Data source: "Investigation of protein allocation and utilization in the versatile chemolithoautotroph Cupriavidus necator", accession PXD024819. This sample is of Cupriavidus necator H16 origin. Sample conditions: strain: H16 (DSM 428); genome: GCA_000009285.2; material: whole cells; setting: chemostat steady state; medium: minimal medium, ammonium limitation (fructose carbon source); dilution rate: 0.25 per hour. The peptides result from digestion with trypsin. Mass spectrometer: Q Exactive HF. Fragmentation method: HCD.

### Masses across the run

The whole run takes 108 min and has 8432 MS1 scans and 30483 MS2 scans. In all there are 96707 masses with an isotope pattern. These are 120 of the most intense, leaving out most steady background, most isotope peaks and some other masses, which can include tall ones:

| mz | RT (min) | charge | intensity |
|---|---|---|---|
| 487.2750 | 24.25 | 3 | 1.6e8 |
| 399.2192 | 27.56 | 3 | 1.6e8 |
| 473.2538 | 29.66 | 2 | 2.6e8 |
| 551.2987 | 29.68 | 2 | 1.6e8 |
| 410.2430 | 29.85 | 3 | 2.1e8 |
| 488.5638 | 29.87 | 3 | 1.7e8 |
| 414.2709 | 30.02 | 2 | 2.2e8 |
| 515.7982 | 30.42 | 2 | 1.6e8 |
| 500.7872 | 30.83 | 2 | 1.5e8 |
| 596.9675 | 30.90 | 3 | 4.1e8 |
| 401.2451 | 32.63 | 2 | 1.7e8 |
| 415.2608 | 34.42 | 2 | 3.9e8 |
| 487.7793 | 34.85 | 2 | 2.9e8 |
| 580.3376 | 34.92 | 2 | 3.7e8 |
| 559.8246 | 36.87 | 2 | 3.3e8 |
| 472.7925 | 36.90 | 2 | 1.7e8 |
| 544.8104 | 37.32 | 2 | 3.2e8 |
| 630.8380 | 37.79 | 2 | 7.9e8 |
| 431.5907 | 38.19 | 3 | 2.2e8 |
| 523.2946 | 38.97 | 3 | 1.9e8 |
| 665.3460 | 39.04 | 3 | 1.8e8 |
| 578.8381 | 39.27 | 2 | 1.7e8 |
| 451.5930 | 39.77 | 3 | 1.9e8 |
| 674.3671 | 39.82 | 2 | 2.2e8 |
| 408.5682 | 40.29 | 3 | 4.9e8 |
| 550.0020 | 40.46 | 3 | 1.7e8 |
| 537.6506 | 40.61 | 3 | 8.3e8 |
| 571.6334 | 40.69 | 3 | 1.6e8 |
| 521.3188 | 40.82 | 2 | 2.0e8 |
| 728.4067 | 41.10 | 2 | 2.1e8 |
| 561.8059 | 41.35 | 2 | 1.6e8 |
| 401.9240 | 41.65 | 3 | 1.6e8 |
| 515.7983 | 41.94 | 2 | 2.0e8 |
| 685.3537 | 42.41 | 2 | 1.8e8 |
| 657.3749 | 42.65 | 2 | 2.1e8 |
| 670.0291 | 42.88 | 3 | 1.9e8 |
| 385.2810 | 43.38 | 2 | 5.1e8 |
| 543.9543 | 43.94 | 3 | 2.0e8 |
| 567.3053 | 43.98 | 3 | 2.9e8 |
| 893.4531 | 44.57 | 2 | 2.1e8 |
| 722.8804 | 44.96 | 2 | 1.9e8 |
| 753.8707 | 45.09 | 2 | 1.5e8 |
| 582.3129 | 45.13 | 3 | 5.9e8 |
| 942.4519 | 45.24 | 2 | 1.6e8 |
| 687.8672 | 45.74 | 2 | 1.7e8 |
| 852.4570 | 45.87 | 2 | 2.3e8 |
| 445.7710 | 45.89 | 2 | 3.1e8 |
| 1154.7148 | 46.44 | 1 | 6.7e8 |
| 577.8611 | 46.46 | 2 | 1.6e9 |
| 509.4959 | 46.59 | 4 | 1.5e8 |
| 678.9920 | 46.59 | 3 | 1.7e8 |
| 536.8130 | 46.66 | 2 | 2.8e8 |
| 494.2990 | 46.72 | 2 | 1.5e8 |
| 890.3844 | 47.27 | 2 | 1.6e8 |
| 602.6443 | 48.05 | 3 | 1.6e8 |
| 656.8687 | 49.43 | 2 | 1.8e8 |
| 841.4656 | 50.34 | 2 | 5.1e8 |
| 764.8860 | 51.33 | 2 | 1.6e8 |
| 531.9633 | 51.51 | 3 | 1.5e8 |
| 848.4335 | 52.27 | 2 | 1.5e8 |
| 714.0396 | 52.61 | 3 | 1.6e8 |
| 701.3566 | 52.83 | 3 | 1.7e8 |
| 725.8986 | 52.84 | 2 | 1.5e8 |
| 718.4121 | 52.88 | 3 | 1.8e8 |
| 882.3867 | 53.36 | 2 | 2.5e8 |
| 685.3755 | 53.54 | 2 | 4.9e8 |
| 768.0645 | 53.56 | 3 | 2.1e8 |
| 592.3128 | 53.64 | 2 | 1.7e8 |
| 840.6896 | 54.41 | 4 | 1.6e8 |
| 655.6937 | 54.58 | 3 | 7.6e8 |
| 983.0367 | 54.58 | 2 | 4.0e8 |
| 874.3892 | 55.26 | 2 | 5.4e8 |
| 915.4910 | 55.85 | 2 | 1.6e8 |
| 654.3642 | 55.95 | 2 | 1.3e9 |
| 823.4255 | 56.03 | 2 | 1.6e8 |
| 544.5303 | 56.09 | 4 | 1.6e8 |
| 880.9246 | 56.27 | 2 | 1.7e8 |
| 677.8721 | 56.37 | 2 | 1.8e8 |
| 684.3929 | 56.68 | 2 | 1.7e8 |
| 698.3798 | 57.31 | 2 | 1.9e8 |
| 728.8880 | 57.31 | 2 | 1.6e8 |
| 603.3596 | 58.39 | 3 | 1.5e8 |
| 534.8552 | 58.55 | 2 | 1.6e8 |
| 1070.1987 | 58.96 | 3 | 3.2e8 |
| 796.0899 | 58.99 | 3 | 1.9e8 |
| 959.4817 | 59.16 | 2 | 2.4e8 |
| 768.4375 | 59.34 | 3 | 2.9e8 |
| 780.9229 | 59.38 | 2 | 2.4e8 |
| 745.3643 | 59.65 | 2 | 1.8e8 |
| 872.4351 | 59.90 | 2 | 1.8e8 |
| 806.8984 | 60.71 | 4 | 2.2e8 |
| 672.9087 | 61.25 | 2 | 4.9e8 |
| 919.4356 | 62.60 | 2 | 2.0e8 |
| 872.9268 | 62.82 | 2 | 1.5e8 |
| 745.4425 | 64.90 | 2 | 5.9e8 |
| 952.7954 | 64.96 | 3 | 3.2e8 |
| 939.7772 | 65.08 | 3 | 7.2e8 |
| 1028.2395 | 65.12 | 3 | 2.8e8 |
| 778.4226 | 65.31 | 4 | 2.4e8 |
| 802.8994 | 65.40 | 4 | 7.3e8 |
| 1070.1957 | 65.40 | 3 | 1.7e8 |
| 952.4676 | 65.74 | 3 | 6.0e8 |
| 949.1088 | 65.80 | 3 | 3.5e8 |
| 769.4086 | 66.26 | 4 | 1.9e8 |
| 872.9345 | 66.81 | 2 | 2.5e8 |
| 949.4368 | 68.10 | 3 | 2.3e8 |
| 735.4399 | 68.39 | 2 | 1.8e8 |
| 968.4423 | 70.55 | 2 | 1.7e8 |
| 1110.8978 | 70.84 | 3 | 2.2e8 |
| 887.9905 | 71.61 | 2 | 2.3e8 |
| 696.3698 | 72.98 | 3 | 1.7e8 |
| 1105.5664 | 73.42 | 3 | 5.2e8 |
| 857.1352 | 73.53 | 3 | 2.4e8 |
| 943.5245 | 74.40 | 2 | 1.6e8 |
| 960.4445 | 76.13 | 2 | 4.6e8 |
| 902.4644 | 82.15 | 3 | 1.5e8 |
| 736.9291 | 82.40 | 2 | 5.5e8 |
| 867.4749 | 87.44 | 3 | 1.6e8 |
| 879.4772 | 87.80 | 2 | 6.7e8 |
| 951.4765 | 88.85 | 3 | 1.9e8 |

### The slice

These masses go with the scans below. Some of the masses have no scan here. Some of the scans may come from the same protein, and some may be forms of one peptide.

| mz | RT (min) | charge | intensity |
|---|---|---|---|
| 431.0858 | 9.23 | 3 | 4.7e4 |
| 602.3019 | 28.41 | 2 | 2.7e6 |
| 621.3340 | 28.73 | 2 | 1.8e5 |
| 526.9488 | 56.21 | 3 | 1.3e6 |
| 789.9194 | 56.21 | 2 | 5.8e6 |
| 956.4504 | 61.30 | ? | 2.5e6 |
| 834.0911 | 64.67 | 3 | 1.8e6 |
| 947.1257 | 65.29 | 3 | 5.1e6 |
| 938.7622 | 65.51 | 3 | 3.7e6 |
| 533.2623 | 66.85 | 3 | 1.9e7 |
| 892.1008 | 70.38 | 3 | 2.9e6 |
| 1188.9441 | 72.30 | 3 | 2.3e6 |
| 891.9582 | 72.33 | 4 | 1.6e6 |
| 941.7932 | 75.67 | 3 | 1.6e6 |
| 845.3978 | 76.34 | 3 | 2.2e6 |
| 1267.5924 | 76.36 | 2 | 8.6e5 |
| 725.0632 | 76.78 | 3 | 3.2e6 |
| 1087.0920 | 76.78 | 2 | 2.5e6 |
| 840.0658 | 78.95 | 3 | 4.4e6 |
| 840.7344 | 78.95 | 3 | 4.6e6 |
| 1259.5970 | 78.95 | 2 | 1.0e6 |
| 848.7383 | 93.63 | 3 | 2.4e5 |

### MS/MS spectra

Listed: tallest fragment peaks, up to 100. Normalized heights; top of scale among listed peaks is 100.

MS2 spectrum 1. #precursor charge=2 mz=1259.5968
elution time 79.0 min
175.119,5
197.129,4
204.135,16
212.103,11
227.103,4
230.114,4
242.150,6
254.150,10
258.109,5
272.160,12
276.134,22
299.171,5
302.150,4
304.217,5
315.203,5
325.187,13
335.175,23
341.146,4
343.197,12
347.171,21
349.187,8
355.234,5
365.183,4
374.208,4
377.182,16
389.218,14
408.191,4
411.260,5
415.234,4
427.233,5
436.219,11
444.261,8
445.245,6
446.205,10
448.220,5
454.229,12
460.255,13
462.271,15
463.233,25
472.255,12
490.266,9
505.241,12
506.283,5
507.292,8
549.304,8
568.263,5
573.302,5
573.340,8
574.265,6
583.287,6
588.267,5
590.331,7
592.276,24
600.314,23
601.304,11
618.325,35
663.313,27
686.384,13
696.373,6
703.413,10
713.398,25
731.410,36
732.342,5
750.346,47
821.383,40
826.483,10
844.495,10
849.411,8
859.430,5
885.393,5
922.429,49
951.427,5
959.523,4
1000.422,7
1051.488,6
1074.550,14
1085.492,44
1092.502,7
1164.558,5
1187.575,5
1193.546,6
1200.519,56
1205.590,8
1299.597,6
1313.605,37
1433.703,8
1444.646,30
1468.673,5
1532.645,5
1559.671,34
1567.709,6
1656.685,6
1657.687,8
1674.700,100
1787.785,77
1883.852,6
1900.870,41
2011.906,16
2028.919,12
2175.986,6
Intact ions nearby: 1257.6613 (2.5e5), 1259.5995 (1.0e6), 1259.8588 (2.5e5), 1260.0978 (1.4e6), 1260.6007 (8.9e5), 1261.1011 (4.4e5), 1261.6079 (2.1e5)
Best hit: IGTAFQLIDDMLDYTASAEQMGK
Probability correct: 0.99
Assignments: 204.135 y2, 212.103 internal-GTA-18, 230.114 internal-GTA, 242.150 internal-QL, 254.150 b3-18, 258.109 internal-EQ, 272.160 b3, 276.134 internal-FQ, 315.203 a4, 325.187 b4-18, 335.175 y3, 343.197 b4, 347.171 internal-AFQ, 355.234 internal-QLI, 377.182 internal-GTAF, 389.218 internal-FQL, 446.205 y4-17, 448.220 internal-TAFQ, 460.255 internal-AFQL, 462.271 a5, 463.233 y4, 472.255 b5-18, 490.266 b5, 574.265 y5-18, 590.331 a6, 592.276 y5, 600.314 b6-18, 601.304 b6-17, 618.325 b6, 663.313 y6, 703.413 a7, 713.398 b7-18, 731.410 b7, 732.342 y7-18, 750.346 y7, 821.383 y8, 826.483 b8-18, 844.495 b8, 885.393 y16-18^2, 922.429 y9, 959.523 b9, 1074.550 b10, 1085.492 y10, 1187.575 b11-18, 1200.519 y11, 1205.590 b11, 1313.605 y12, 1433.703 b13, 1444.646 y13, 1559.671 y14, 1656.685 y15-18, 1657.687 y15-17, 1674.700 y15, 1787.785 y16, 1883.852 y17-17, 1900.870 y17, 2011.906 y18-17, 2028.919 y18, 2175.986 y19

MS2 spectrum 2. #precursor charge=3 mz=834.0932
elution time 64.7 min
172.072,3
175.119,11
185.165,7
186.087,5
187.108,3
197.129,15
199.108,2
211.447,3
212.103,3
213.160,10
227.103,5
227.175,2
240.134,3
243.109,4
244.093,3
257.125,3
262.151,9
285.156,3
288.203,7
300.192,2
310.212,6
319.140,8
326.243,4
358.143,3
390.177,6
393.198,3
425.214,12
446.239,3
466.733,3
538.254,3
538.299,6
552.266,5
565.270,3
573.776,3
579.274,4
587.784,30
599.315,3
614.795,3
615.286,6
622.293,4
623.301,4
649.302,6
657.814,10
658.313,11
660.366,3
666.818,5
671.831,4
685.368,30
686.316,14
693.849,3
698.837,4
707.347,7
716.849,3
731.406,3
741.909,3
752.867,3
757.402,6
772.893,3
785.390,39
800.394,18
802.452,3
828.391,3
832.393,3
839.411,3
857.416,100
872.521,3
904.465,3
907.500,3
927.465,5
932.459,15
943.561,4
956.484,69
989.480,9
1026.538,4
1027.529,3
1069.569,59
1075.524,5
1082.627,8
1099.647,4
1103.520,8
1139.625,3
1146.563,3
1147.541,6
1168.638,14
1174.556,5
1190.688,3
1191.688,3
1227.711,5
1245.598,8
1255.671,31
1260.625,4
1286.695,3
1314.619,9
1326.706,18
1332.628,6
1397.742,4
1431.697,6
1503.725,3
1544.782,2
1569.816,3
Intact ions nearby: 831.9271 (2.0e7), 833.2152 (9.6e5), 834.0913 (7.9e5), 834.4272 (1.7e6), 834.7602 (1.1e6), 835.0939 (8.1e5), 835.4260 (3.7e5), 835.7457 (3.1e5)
Best hit: GRDTANAVFGNAASVLVGDFLYSR
Probability correct: 0.99
Assignments: 172.072 internal-GN, 175.119 y1, 185.165 internal-VL-28, 186.087 internal-AN, 187.108 internal-SV, 213.160 internal-VL, 243.109 internal-GNA, 257.125 internal-ANA, 262.151 y2, 285.156 internal-NAV, 300.192 internal-SVL, 319.140 internal-FGN, 390.177 internal-FGNA, 393.198 b8^2, 425.214 y3, 466.733 b9^2, 538.299 y4, 552.266 b11^2, 579.274 b12-17^2, 587.784 b12^2, 614.795 b13-17^2, 615.286 b6, 623.301 b13^2, 657.814 b14-18^2, 658.313 b14-18^2+i, 666.818 b14^2, 685.368 y5, 686.316 b7, 707.347 b15-18^2, 772.893 b16^2, 785.390 b8, 800.394 y6, 839.411 y7-18, 857.416 y7, 904.465 a9, 932.459 b9, 956.484 y8, 989.480 b10, 1027.529 y20-17^2, 1069.569 y9, 1075.524 a11, 1103.520 b11, 1146.563 a12, 1168.638 y10, 1174.556 b12, 1245.598 b13, 1255.671 y11, 1314.619 b14-18, 1326.706 y12, 1332.628 b14, 1397.742 y13, 1431.697 b15, 1544.782 b16

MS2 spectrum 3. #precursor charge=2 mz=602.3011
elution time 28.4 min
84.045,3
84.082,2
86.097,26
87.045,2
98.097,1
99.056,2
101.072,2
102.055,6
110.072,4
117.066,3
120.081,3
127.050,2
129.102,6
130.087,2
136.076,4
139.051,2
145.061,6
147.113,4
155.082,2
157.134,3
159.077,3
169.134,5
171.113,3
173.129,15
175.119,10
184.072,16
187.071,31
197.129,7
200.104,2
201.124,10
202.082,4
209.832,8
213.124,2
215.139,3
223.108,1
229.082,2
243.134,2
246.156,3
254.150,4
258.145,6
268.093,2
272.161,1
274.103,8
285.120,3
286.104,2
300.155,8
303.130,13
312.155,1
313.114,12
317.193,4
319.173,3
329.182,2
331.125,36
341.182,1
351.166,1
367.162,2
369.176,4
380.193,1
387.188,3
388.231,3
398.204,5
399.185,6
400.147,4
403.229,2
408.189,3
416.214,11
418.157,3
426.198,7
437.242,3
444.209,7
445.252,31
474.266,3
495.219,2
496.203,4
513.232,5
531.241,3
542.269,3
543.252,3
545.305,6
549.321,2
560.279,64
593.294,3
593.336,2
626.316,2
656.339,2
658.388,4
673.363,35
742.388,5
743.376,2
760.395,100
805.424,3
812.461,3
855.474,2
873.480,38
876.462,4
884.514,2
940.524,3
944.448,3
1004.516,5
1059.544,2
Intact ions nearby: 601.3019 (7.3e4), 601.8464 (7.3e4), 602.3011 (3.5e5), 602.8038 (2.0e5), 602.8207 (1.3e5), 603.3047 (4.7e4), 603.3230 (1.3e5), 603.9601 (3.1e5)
Best hit: SAEVGTVDQAAR
Probability correct: 0.99
Assignments: 84.045 Imm-E-18, 101.072 Imm-Q, 102.055 Imm-E, 159.077 b2, 175.119 y1, 246.156 y2, 300.155 internal-AEV, 317.193 y3, 369.176 b4-18, 387.188 b4, 416.214 a5, 426.198 b5-18, 444.209 b5, 445.252 y4, 542.269 y5-18, 543.252 y5-17, 560.279 y5, 593.294 precursor-18^2, 626.316 b7-18, 742.388 y7-18, 760.395 y7
Another precursor seems to contribute: SLGAAM[Oxidation]IAAGQAK, 2+, precursor 602.82. Ions: 147.113 y1, 201.124 b2, 258.145 b3, 329.182 b4, 403.229 y4, 474.266 y5, 545.305 y6, 658.388 y7, 805.424 y8, 876.462 y9, 1004.516 y11

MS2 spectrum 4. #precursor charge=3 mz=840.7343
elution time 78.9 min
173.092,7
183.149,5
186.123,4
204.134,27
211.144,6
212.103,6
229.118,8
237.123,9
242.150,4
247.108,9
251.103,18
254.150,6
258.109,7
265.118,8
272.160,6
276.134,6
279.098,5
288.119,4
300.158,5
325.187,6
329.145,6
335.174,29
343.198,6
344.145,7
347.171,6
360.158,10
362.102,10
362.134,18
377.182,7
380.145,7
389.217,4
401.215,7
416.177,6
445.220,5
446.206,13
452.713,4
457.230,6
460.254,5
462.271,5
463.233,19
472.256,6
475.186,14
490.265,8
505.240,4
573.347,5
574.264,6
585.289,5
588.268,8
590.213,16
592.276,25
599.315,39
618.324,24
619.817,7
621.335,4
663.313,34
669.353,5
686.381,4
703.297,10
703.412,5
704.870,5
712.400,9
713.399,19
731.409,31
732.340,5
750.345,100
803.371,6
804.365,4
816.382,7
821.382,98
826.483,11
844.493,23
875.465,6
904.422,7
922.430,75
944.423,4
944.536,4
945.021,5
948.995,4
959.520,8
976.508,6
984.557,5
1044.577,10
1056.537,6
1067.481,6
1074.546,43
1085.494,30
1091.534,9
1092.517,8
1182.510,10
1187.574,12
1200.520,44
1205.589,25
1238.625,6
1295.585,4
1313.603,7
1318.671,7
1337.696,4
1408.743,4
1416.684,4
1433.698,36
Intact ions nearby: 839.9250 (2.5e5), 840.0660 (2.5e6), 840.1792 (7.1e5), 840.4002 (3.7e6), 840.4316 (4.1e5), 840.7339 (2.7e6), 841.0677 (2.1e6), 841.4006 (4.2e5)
Best hit: IGTAFQLIDDMLDYTASAEQMGK picked at isotope +2
Probability correct: 0.99
Assignments: 173.092 internal-TA, 186.123 y2-18, 204.134 y2, 229.118 internal-ID, 237.123 internal-YT-28, 242.150 internal-QL, 247.108 internal-YT-18, 251.103 internal-DY-28, 254.150 b3-18, 258.109 internal-EQ, 265.118 internal-YT, 272.160 b3, 276.134 internal-FQ, 279.098 internal-DY, 288.119 internal-SAE, 325.187 b4-18, 329.145 internal-AEQ, 335.174 y3, 343.198 b4, 344.145 internal-IDD, 347.171 internal-AFQ, 360.158 internal-DML, 362.102 internal-DDM, 362.134 internal-DYT-18, 377.182 internal-GTAF, 380.145 internal-DYT, 389.217 internal-FQL, 416.177 internal-SAEQ, 445.220 y4-18, 446.206 y4-17, 452.713 y9-18^2, 457.230 internal-LIDD, 460.254 internal-AFQL, 462.271 a5, 463.233 y4, 472.256 b5-18, 475.186 internal-IDDM, 490.265 b5, 574.264 y5-18, 592.276 y5, 618.324 b6, 663.313 y6, 703.412 a7, 713.399 b7-18, 731.409 b7, 732.340 y7-18, 750.345 y7, 803.371 y8-18, 821.382 y8, 826.483 b8-18, 844.493 b8, 904.422 y9-18, 922.430 y9, 959.520 b9, 1056.537 b10-18, 1067.481 y10-18, 1074.546 b10, 1085.494 y10, 1182.510 y11-18, 1187.574 b11-18, 1200.520 y11, 1205.589 b11, 1295.585 y12-18, 1313.603 y12, 1318.671 b12, 1433.698 b13

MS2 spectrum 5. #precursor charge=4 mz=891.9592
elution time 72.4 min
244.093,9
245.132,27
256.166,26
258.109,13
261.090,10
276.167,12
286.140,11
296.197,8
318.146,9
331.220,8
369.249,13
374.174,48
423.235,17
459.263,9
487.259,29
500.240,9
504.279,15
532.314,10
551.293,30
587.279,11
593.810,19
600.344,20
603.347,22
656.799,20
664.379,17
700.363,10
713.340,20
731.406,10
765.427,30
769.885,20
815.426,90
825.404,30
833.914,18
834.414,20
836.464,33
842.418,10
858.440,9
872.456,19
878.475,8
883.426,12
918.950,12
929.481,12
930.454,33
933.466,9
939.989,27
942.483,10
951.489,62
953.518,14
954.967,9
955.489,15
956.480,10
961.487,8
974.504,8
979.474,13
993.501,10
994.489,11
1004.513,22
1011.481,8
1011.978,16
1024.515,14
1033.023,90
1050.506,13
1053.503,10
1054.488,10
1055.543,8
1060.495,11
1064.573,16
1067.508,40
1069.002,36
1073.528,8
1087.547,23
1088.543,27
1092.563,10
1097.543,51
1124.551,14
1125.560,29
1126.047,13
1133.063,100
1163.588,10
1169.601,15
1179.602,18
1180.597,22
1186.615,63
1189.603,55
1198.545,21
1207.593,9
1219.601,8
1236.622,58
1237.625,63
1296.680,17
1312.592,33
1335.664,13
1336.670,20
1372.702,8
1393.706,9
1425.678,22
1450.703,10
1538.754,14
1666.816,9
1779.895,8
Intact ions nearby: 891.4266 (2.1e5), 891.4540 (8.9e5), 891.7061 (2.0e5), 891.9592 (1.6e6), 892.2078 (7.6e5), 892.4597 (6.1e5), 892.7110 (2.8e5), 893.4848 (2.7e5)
Best hit: IMEILSNATNVIAEGEVLQLLNMHDPDVTVER picked at isotope +1
Probability correct: 0.99
Assignments: 245.132 b2, 258.109 internal-AEG, 261.090 internal-ME, 286.140 internal-GEV, 374.174 b3, 459.263 a4, 487.259 b4, 504.279 y4, 600.344 b5, 603.347 y5, 656.799 y11^2, 700.363 y6-18, 713.340 y12^2, 769.885 y13^2, 815.426 y7, 825.404 y14-17^2, 833.914 y14^2, 834.414 y14^2+i, 872.456 b8, 930.454 y8, 939.989 y16^2, 955.489 b9-18, 956.480 b9-17, 1004.513 y17^2, 1024.515 y18-17^2, 1033.023 y18^2, 1067.508 y9, 1087.547 b10, 1088.543 y19-18^2, 1097.543 y19^2, 1124.551 y20-17^2, 1133.063 y20^2, 1180.597 y21-18^2, 1186.615 b11, 1189.603 y21^2, 1198.545 y10, 1312.592 y11, 1425.678 y12, 1538.754 y13, 1666.816 y14, 1779.895 y15

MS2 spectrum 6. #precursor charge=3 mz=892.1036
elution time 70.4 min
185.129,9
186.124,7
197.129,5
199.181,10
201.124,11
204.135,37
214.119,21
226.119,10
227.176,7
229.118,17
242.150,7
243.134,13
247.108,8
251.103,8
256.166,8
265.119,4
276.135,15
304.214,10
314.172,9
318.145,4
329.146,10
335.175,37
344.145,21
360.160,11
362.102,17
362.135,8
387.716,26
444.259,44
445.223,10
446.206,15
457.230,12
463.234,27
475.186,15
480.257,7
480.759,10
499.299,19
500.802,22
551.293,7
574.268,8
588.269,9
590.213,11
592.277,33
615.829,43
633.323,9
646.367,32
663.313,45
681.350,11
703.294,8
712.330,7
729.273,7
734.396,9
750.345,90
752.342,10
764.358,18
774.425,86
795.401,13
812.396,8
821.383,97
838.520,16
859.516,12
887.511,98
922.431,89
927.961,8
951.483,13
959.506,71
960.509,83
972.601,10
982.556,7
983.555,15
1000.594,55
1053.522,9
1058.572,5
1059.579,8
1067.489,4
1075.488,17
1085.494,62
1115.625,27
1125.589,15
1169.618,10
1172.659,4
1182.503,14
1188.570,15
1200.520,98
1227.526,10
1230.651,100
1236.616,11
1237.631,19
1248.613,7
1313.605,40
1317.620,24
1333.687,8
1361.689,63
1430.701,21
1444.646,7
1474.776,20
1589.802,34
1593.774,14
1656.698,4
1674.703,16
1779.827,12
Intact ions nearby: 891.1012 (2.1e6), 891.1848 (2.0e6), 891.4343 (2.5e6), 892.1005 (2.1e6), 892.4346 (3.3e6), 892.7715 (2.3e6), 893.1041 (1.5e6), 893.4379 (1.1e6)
Compared with scan 1, this peptide measures about 156.11 Da heavier. The peaks in common include scan 1's y7, y8, y9, y10, y11, y12, y13 and y15. Moved by the same mass: scan 1's b4 to 499.299 (b5 here), b5 to 646.367 (b6 here), b6 to 774.425 (b7 here), b7 to 887.511 (b8 here), b8 to 1000.594 (b9 here).
Best hit: RIGTAFQLIDDMLDYTASAEQMGK
Probability correct: 0.99
Assignments: 186.124 y2-18, 199.181 internal-LI-28, 201.124 internal-ID-28, 204.135 y2, 227.176 internal-LI, 229.118 internal-ID, 242.150 internal-QL, 247.108 internal-YT-18, 265.119 internal-YT, 276.135 internal-FQ, 318.145 y3-17, 329.146 internal-AEQ, 335.175 y3, 344.145 internal-IDD, 360.160 internal-DML, 362.102 internal-DDM, 387.716 b7^2, 444.259 b8^2, 445.223 y4-18, 446.206 y4-17, 457.230 internal-LIDD, 463.234 y4, 475.186 internal-IDDM, 499.299 b5, 500.802 b9^2, 574.268 y5-18, 592.277 y5, 615.829 b11^2, 646.367 b6, 663.313 y6, 681.350 b12^2, 750.345 y7, 774.425 b7, 795.401 b14^2, 821.383 y8, 859.516 a8, 887.511 b8, 922.431 y9, 972.601 a9, 1000.594 b9, 1067.489 y10-18, 1085.494 y10, 1115.625 b10, 1182.503 y11-18, 1200.520 y11, 1230.651 b11, 1313.605 y12, 1333.687 a12, 1361.689 b12, 1444.646 y13, 1474.776 b13, 1589.802 b14, 1656.698 y15-18, 1674.703 y15

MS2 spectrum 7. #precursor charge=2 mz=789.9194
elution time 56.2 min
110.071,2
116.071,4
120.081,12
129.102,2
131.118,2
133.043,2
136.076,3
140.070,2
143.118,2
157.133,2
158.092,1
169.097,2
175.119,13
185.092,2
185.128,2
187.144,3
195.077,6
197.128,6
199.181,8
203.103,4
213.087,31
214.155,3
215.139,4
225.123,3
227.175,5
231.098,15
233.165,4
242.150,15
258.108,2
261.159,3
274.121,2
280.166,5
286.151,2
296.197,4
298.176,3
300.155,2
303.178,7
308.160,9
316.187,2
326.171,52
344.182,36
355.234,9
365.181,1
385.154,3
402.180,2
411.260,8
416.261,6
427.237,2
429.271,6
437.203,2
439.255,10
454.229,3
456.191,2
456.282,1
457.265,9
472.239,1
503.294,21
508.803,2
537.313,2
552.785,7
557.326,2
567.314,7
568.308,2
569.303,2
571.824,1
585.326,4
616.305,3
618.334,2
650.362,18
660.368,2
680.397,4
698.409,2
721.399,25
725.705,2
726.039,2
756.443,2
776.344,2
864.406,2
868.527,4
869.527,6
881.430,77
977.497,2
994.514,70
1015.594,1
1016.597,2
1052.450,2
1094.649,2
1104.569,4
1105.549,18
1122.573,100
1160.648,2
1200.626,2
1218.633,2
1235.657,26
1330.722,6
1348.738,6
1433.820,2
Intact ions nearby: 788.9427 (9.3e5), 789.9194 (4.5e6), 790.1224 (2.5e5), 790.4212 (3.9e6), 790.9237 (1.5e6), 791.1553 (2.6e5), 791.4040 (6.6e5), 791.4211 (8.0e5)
Best hit: ETLIQLC[Carbamidomethyl]AFSLQR
Probability correct: 0.99
Assignments: 120.081 Imm-F, 133.043 Imm-C(cam), 158.092 y1-17, 175.119 y1, 187.144 internal-TL-28, 197.128 internal-TL-18, 199.181 internal-LI-28, 203.103 a2, 213.087 b2-18, 214.155 internal-IQ-28, 215.139 internal-TL, 227.175 internal-LI, 231.098 b2, 242.150 internal-IQ, 274.121 internal-LC[Carbamidomethyl], 286.151 y2-17, 303.178 y2, 316.187 a3, 326.171 b3-18, 344.182 b3, 355.234 internal-LIQ, 402.180 internal-QLC[Carbamidomethyl], 416.261 y3, 429.271 a4, 439.255 b4-18, 456.282 internal-TLIQ, 457.265 b4, 503.294 y4, 552.785 y9-18^2, 557.326 a5, 567.314 b5-18, 585.326 b5, 618.334 y10^2, 650.362 y5, 680.397 b6-18, 698.409 b6, 721.399 y6, 864.406 y7-17, 881.430 y7, 994.514 y8, 1104.569 y9-18, 1105.549 y9-17, 1122.573 y9, 1218.633 y10-17, 1235.657 y10, 1330.722 y11-18, 1348.738 y11

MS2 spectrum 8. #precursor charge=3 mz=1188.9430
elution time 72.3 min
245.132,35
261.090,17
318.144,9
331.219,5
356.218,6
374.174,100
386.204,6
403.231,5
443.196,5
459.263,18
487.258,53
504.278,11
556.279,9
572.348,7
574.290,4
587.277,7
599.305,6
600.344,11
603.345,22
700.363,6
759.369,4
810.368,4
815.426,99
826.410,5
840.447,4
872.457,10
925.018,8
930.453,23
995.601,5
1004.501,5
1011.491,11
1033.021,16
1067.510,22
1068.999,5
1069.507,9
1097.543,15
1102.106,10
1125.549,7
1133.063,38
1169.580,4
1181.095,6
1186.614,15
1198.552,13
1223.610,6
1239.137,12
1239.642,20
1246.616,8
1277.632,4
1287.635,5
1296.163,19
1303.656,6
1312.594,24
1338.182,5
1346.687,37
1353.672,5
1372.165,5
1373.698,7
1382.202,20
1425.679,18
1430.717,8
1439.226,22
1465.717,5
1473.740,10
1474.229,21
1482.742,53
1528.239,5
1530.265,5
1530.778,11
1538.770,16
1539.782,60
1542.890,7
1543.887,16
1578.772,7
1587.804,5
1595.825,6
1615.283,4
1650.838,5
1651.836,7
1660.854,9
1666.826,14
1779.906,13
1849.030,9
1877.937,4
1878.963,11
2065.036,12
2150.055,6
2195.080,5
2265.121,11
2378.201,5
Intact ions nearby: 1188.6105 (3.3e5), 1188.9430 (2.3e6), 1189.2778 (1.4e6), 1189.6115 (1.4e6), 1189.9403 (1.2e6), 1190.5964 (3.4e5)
Best hit: IMEILSNATNVIAEGEVLQLLNMHDPDVTVER picked at isotope +1
Probability correct: 0.99
Assignments: 245.132 b2, 261.090 internal-ME, 356.218 internal-EIL, 374.174 b3, 386.204 y3-17, 403.231 y3, 459.263 a4, 487.258 b4, 504.278 y4, 572.348 a5, 600.344 b5, 603.345 y5, 700.363 y6-18, 815.426 y7, 872.457 b8, 930.453 y8, 1033.021 y18^2, 1067.510 y9, 1097.543 y19^2, 1133.063 y20^2, 1169.580 b11-17, 1181.095 y21-17^2, 1186.614 b11, 1198.552 y10, 1239.137 y22^2, 1239.642 y22^2+i, 1296.163 y23^2, 1312.594 y11, 1338.182 y24-17^2, 1346.687 y24^2, 1373.698 y25-17^2, 1382.202 y25^2, 1425.679 y12, 1430.717 y26-17^2, 1439.226 y26^2, 1473.740 y27-18^2, 1474.229 y27-17^2, 1482.742 y27^2, 1530.265 y28-18^2, 1530.778 b28^2, 1538.770 y13, 1539.782 b15-17, 1595.825 y29^2, 1651.836 y30-17^2, 1666.826 y14, 1779.906 y15, 1878.963 y16, 2065.036 y18, 2265.121 y20, 2378.201 y21

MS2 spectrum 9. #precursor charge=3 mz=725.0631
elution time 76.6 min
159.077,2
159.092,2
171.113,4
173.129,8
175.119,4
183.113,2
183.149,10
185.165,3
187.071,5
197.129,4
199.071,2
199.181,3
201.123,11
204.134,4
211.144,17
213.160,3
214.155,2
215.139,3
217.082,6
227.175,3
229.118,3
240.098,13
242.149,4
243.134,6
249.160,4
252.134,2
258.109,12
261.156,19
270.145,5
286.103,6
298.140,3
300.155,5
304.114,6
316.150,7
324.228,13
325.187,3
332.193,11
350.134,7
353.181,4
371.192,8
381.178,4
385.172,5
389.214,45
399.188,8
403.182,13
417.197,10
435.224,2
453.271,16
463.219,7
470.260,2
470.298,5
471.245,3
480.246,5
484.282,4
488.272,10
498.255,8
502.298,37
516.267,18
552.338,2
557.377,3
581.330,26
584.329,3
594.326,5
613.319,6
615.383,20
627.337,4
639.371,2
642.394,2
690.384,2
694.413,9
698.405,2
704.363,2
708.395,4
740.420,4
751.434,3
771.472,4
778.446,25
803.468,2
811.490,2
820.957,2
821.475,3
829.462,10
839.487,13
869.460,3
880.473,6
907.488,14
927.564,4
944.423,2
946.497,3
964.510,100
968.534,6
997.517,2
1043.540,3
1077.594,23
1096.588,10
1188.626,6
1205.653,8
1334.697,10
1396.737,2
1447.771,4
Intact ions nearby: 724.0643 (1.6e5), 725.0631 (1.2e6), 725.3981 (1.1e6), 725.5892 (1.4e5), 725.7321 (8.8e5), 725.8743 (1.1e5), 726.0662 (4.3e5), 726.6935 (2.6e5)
Best hit: LSSEVPLIEQIGEYIIGAGGK
Probability correct: 0.99
Assignments: 159.077 internal-GE-28, 171.113 internal-IG, 173.129 a2, 183.113 b2-18, 183.149 internal-PL-28, 187.071 internal-GE, 197.129 internal-VP, 199.071 internal-SE-18, 199.181 internal-LI-28, 201.123 b2, 204.134 y2, 211.144 internal-PL, 214.155 internal-QI-28, 215.139 internal-IE-28, 217.082 internal-SE, 227.175 internal-LI, 229.118 internal-EV, 240.098 internal-EQ-18, 242.149 internal-QI, 243.134 internal-IE, 258.109 internal-EQ, 261.156 y3, 270.145 b3-18, 286.103 internal-SSE-18, 298.140 internal-SEV-18, 300.155 internal-IGE, 304.114 internal-SSE, 316.150 internal-SEV, 324.228 internal-PLI, 332.193 y4, 350.134 internal-GEY, 353.181 internal-IEQ-18, 371.192 internal-IEQ, 389.214 y5, 399.188 b4-18, 403.182 internal-SSEV, 417.197 b4, 453.271 internal-PLIE, 463.219 internal-IGEY, 488.272 a5, 498.255 b5-18, 502.298 y6, 516.267 b5, 581.330 internal-PLIEQ, 594.326 y12-18^2, 613.319 b6, 615.383 y7, 694.413 internal-PLIEQI, 708.395 b7-18, 778.446 y8, 811.490 a8, 820.957 y16-17^2, 821.475 b8-18, 829.462 y16^2, 839.487 b8, 907.488 y9, 946.497 y10-18, 964.510 y10, 968.534 b9, 1077.594 y11, 1096.588 b10, 1188.626 y12-17, 1205.653 y12, 1334.697 y13, 1447.771 y14

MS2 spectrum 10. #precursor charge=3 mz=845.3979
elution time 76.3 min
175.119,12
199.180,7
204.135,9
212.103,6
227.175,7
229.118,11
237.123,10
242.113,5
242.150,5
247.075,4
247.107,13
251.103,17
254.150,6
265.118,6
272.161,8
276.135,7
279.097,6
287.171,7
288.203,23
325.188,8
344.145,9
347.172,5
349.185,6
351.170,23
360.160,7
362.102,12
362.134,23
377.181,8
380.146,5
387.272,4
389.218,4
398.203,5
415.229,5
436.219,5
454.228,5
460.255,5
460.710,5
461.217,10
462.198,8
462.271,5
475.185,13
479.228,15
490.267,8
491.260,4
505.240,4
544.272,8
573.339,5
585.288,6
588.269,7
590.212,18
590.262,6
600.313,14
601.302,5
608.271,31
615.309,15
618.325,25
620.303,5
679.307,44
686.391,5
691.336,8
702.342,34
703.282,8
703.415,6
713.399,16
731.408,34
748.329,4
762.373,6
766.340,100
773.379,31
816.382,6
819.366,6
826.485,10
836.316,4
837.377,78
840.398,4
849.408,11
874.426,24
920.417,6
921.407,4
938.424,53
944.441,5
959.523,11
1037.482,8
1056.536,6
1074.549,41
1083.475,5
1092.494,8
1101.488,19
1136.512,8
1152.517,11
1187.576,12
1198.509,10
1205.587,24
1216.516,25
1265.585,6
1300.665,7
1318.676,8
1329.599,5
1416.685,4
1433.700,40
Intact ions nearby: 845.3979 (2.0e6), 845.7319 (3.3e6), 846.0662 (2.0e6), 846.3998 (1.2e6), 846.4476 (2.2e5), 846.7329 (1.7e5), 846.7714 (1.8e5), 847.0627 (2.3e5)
Compared with scan 1, the neutral mass is about 15.99 Da heavier. Shared peaks include that scan's b5, b6, b7, b9, b10, b11, b13 and y2. Shifted by that mass: scan 1's y3 to 351.170, y4 to 479.228, y5 to 608.271, y6 to 679.307, y7 to 766.340.
Best hit: IGTAFQLIDDMLDYTASAEQM[Oxidation]GK
Probability correct: 0.99
Assignments: 199.180 internal-LI-28, 204.135 y2, 227.175 internal-LI, 229.118 internal-ID, 237.123 internal-YT-28, 242.150 internal-QL, 247.075 internal-DM, 247.107 internal-YT-18, 251.103 internal-DY-28, 254.150 b3-18, 265.118 internal-YT, 272.161 b3, 276.135 internal-FQ, 279.097 internal-DY, 287.171 y3-64, 325.188 b4-18, 344.145 internal-IDD, 347.172 internal-AFQ, 351.170 y3, 360.160 internal-DML, 362.102 internal-DDM, 362.134 internal-DYT-18, 377.181 internal-GTAF, 380.146 internal-DYT, 389.218 internal-FQL, 415.229 y4-64, 460.255 internal-AFQL, 460.710 y9-18^2, 461.217 y4-18, 462.198 y4-17, 462.271 a5, 475.185 internal-IDDM, 479.228 y4, 490.267 b5, 544.272 y5-64, 590.262 y5-18, 600.313 b6-18, 601.302 b6-17, 608.271 y5, 615.309 y6-64, 618.325 b6, 679.307 y6, 702.342 y7-64, 703.415 a7, 713.399 b7-18, 731.408 b7, 748.329 y7-18, 766.340 y7, 773.379 y8-64, 819.366 y8-18, 826.485 b8-18, 837.377 y8, 874.426 y9-64, 920.417 y9-18, 921.407 y9-17, 938.424 y9, 959.523 b9, 1056.536 b10-18, 1074.549 b10, 1083.475 y10-18, 1101.488 y10, 1152.517 y11-64, 1187.576 b11-18, 1198.509 y11-18, 1205.587 b11, 1216.516 y11, 1300.665 b12-18, 1318.676 b12, 1329.599 y12, 1433.700 b13

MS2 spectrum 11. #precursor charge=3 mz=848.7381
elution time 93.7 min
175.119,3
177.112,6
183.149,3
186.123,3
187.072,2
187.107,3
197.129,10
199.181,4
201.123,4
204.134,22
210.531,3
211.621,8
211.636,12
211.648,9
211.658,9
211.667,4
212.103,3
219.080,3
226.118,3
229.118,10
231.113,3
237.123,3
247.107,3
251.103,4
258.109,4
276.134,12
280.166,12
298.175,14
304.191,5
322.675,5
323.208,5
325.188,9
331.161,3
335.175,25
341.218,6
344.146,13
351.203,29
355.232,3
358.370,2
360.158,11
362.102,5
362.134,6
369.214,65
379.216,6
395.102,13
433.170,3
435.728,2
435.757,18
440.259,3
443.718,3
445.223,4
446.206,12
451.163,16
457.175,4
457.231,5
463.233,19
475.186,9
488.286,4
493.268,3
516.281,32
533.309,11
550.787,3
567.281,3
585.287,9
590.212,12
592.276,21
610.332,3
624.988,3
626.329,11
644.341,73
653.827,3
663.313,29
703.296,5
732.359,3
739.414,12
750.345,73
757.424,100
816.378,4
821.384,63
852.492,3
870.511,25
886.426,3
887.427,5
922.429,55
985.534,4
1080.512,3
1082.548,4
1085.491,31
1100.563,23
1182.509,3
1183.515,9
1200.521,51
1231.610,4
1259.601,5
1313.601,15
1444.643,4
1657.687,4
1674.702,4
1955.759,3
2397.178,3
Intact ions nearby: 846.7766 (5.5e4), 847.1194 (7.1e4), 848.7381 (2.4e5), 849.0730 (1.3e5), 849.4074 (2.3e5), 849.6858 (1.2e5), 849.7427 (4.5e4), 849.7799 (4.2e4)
Compared with scan 1, this peptide measures about 26.01 Da heavier. The peaks in common include scan 1's y7, y8, y9, y10, y11, y12, y13 and y15. Shifted by that mass: scan 1's b3 to 298.175, b4 to 369.214, b5 to 516.281, b6 to 644.341, b7 to 757.424.
Best hit: [Delta:H(2)C(2)]-IGTAFQLIDDMLDYTASAEQMGK
Probability correct: 0.85
Assignments: 186.123 y2-18, 187.107 y2-17, 197.129 b2, 201.123 internal-ID-28, 204.134 y2, 229.118 internal-ID, 258.109 internal-EQ, 276.134 internal-FQ, 280.166 b3-18, 298.175 b3, 331.161 internal-TASA, 335.175 y3, 341.218 a4, 344.146 internal-IDD, 351.203 b4-18, 355.232 internal-QLI, 360.158 internal-DML, 362.102 internal-DDM, 369.214 b4, 445.223 y4-18, 446.206 y4-17, 457.231 internal-LIDD, 463.233 y4, 475.186 internal-IDDM, 488.286 a5, 516.281 b5, 592.276 y5, 626.329 b6-18, 644.341 b6, 663.313 y6, 739.414 b7-18, 750.345 y7, 757.424 b7, 821.384 y8, 852.492 b8-18, 870.511 b8, 922.429 y9, 985.534 b9, 1082.548 b10-18, 1085.491 y10, 1100.563 b10, 1182.509 y11-18, 1200.521 y11, 1231.610 b11, 1313.601 y12, 1444.643 y13, 1674.702 y15

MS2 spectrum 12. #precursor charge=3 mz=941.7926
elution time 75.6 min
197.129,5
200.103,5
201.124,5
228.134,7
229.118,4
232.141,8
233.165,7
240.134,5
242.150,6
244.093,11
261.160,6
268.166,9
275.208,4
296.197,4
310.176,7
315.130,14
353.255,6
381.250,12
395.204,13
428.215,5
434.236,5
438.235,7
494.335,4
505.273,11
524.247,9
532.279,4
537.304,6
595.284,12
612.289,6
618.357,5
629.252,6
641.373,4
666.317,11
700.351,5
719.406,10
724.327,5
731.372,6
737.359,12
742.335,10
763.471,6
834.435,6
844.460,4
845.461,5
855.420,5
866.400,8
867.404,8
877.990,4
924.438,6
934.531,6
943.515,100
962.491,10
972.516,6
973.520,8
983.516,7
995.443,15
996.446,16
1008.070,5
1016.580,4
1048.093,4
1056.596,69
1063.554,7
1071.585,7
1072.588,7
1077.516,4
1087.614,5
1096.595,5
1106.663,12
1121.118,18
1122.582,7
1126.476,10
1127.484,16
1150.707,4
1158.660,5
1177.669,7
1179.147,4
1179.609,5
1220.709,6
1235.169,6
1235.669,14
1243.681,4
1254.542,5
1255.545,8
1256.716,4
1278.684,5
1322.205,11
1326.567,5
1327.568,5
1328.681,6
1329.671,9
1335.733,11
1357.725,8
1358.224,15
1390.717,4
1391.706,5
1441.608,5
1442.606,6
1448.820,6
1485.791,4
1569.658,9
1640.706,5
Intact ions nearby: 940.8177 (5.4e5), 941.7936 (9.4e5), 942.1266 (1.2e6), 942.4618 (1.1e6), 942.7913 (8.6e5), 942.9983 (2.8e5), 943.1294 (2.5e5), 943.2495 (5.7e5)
Best hit: LFEAAAQLGAVLAGADAQMEEAAAEYGR
Probability correct: 0.99
Assignments: 232.141 y2, 233.165 a2, 261.160 b2, 395.204 y3, 524.247 y4, 532.279 b5, 595.284 y5, 666.317 y6, 731.372 b7, 737.359 y7, 844.460 b8, 866.400 y8, 867.404 y8+i, 972.516 b10, 973.520 b10+i, 995.443 y9, 996.446 y9+i, 1071.585 b11, 1072.588 b11+i, 1126.476 y10, 1254.542 y11

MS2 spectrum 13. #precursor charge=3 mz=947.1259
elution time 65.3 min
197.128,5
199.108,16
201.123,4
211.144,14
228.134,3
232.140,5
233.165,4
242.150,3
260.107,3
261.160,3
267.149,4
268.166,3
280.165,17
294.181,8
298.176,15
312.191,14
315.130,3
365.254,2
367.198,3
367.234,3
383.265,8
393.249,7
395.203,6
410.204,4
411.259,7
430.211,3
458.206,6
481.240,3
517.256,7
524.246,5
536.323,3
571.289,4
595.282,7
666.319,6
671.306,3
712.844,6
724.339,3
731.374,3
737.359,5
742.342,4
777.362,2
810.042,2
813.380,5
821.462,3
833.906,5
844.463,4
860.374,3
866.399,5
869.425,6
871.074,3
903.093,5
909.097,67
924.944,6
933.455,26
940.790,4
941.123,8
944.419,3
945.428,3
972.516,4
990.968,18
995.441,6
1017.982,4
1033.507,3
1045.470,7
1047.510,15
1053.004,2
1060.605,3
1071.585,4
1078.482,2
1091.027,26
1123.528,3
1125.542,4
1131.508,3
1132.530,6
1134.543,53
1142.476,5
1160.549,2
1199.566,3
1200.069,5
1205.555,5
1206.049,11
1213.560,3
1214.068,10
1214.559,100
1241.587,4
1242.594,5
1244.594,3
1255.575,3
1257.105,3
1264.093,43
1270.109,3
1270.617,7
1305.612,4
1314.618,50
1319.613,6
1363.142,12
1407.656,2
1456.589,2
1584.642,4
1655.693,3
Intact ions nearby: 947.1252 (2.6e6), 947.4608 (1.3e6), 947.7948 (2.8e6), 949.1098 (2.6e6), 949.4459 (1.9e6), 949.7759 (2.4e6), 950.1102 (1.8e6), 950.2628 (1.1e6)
Against scan 12, the neutral mass is about 16.00 Da heavier. Shared peaks include scan 12's y2, y3, y4, y5, y6, y7, y8 and y9. Moved by the same mass: scan 12's y10 to 1142.476.
Best hit: LFEAAAQLGAVLAGADAQM[Oxidation]EEAAAEYGR
Probability correct: 0.90
Assignments: 232.140 y2, 233.165 a2, 261.160 b2, 395.203 y3, 524.246 y4, 595.282 y5, 666.319 y6, 731.374 b7, 737.359 y7, 844.463 b8, 866.399 y8, 941.123 precursor-18^3, 972.516 b10, 995.441 y9, 1071.585 b11, 1078.482 y10-64, 1142.476 y10, 1456.589 y13, 1655.693 y16

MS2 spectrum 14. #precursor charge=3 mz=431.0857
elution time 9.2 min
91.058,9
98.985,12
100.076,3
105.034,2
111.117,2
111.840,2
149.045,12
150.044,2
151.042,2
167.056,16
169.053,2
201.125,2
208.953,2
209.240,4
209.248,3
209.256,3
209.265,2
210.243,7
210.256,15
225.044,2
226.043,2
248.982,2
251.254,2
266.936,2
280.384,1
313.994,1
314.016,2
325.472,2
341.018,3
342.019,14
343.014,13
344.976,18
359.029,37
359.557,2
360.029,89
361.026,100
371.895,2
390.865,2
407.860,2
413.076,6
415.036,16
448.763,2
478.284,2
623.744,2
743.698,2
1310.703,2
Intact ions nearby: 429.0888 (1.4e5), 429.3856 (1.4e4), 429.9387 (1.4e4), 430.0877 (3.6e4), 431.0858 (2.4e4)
Best hit: no confident match

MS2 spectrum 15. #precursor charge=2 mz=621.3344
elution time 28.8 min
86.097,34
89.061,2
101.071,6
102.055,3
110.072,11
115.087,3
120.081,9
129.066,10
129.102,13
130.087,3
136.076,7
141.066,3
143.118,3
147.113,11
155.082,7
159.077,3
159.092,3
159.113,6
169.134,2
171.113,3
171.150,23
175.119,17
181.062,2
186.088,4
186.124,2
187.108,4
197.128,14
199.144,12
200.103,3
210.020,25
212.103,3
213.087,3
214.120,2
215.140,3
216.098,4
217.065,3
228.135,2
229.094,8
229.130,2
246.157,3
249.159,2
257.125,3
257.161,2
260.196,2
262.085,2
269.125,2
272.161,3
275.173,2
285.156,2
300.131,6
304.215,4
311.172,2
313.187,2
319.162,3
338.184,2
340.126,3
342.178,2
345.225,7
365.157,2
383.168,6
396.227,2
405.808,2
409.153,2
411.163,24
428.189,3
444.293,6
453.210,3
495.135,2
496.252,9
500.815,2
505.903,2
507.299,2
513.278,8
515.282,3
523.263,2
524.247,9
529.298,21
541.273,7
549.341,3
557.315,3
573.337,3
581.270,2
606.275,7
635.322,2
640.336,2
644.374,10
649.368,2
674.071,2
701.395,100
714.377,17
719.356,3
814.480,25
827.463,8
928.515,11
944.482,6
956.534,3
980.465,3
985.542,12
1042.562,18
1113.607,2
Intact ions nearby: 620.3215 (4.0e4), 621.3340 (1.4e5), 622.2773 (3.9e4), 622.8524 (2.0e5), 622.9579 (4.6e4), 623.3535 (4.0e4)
Best hit: AGAGGNIGAEVVAR
Probability correct: 0.99
Assignments: 86.097 Imm-L/I, 101.071 a2, 102.055 Imm-E, 129.066 b2, 143.118 internal-IG-28, 171.113 internal-IG, 171.150 internal-VV-28, 175.119 y1, 186.088 internal-GAG, 199.144 internal-VV, 200.103 b3, 228.135 internal-NI, 229.094 internal-GGN, 229.130 y2-17, 246.157 y2, 257.125 b4, 285.156 internal-GNI, 300.131 internal-AGGN, 342.178 internal-GGNI, 345.225 y3, 411.163 b6-17, 428.189 b6, 444.293 y4, 513.278 y11-17^2, 523.263 b7-18, 524.247 b7-17, 541.273 b7, 573.337 y5, 581.270 b8-17, 644.374 y6, 701.395 y7, 814.480 y8, 928.515 y9, 985.542 y10, 1042.562 y11, 1113.607 y12

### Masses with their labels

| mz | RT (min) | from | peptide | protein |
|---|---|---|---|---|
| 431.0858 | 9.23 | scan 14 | not assigned | - |
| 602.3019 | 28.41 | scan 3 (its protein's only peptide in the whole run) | SAEVGTVDQAAR | Peptidase U35 phage prohead HK97 (A0A1K0I9R1) (rests on one peptide) |
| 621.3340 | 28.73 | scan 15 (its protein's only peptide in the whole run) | AGAGGNIGAEVVAR | Probable extra-cytoplasmic solute receptor (Q0K530) (rests on one peptide) |
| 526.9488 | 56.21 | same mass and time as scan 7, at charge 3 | ETLIQLC[Carbamidomethyl]AFSLQR | grcC |
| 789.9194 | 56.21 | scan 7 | ETLIQLC[Carbamidomethyl]AFSLQR | grcC |
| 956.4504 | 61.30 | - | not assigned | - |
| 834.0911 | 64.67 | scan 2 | GRDTANAVFGNAASVLVGDFLYSR | grcC |
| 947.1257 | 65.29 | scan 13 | LFEAAAQLGAVLAGADAQM[Oxidation]EEAAAEYGR | grcC |
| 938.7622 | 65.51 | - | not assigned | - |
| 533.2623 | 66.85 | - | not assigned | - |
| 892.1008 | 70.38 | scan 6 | RIGTAFQLIDDMLDYTASAEQMGK | grcC |
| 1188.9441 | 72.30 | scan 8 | IMEILSNATNVIAEGEVLQLLNMHDPDVTVER picked at isotope +1 | grcC |
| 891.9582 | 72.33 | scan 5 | IMEILSNATNVIAEGEVLQLLNMHDPDVTVER picked at isotope +1 | grcC |
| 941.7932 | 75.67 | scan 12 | LFEAAAQLGAVLAGADAQMEEAAAEYGR | grcC |
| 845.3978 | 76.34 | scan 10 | IGTAFQLIDDMLDYTASAEQM[Oxidation]GK | grcC |
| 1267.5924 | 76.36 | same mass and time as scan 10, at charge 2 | IGTAFQLIDDMLDYTASAEQM[Oxidation]GK | grcC |
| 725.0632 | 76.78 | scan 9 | LSSEVPLIEQIGEYIIGAGGK | grcC |
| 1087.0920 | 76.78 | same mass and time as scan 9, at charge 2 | LSSEVPLIEQIGEYIIGAGGK | grcC |
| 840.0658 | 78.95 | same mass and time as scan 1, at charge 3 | IGTAFQLIDDMLDYTASAEQMGK | grcC |
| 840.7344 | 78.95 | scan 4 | IGTAFQLIDDMLDYTASAEQMGK picked at isotope +2 | grcC |
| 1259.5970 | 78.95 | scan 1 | IGTAFQLIDDMLDYTASAEQMGK | grcC |
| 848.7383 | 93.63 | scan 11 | [Delta:H(2)C(2)]-IGTAFQLIDDMLDYTASAEQMGK | grcC |

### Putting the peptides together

- Scans 1, 2, 4, 5, 6, 7, 8, 9, 10, 11, 12 and 13: 7 peptides of Octaprenyl diphosphate synthase (grcC, Q0K6P3). These scans cover residues 31-51, 101-124, 137-168, 180-231 and 314-326 of its 328 residues.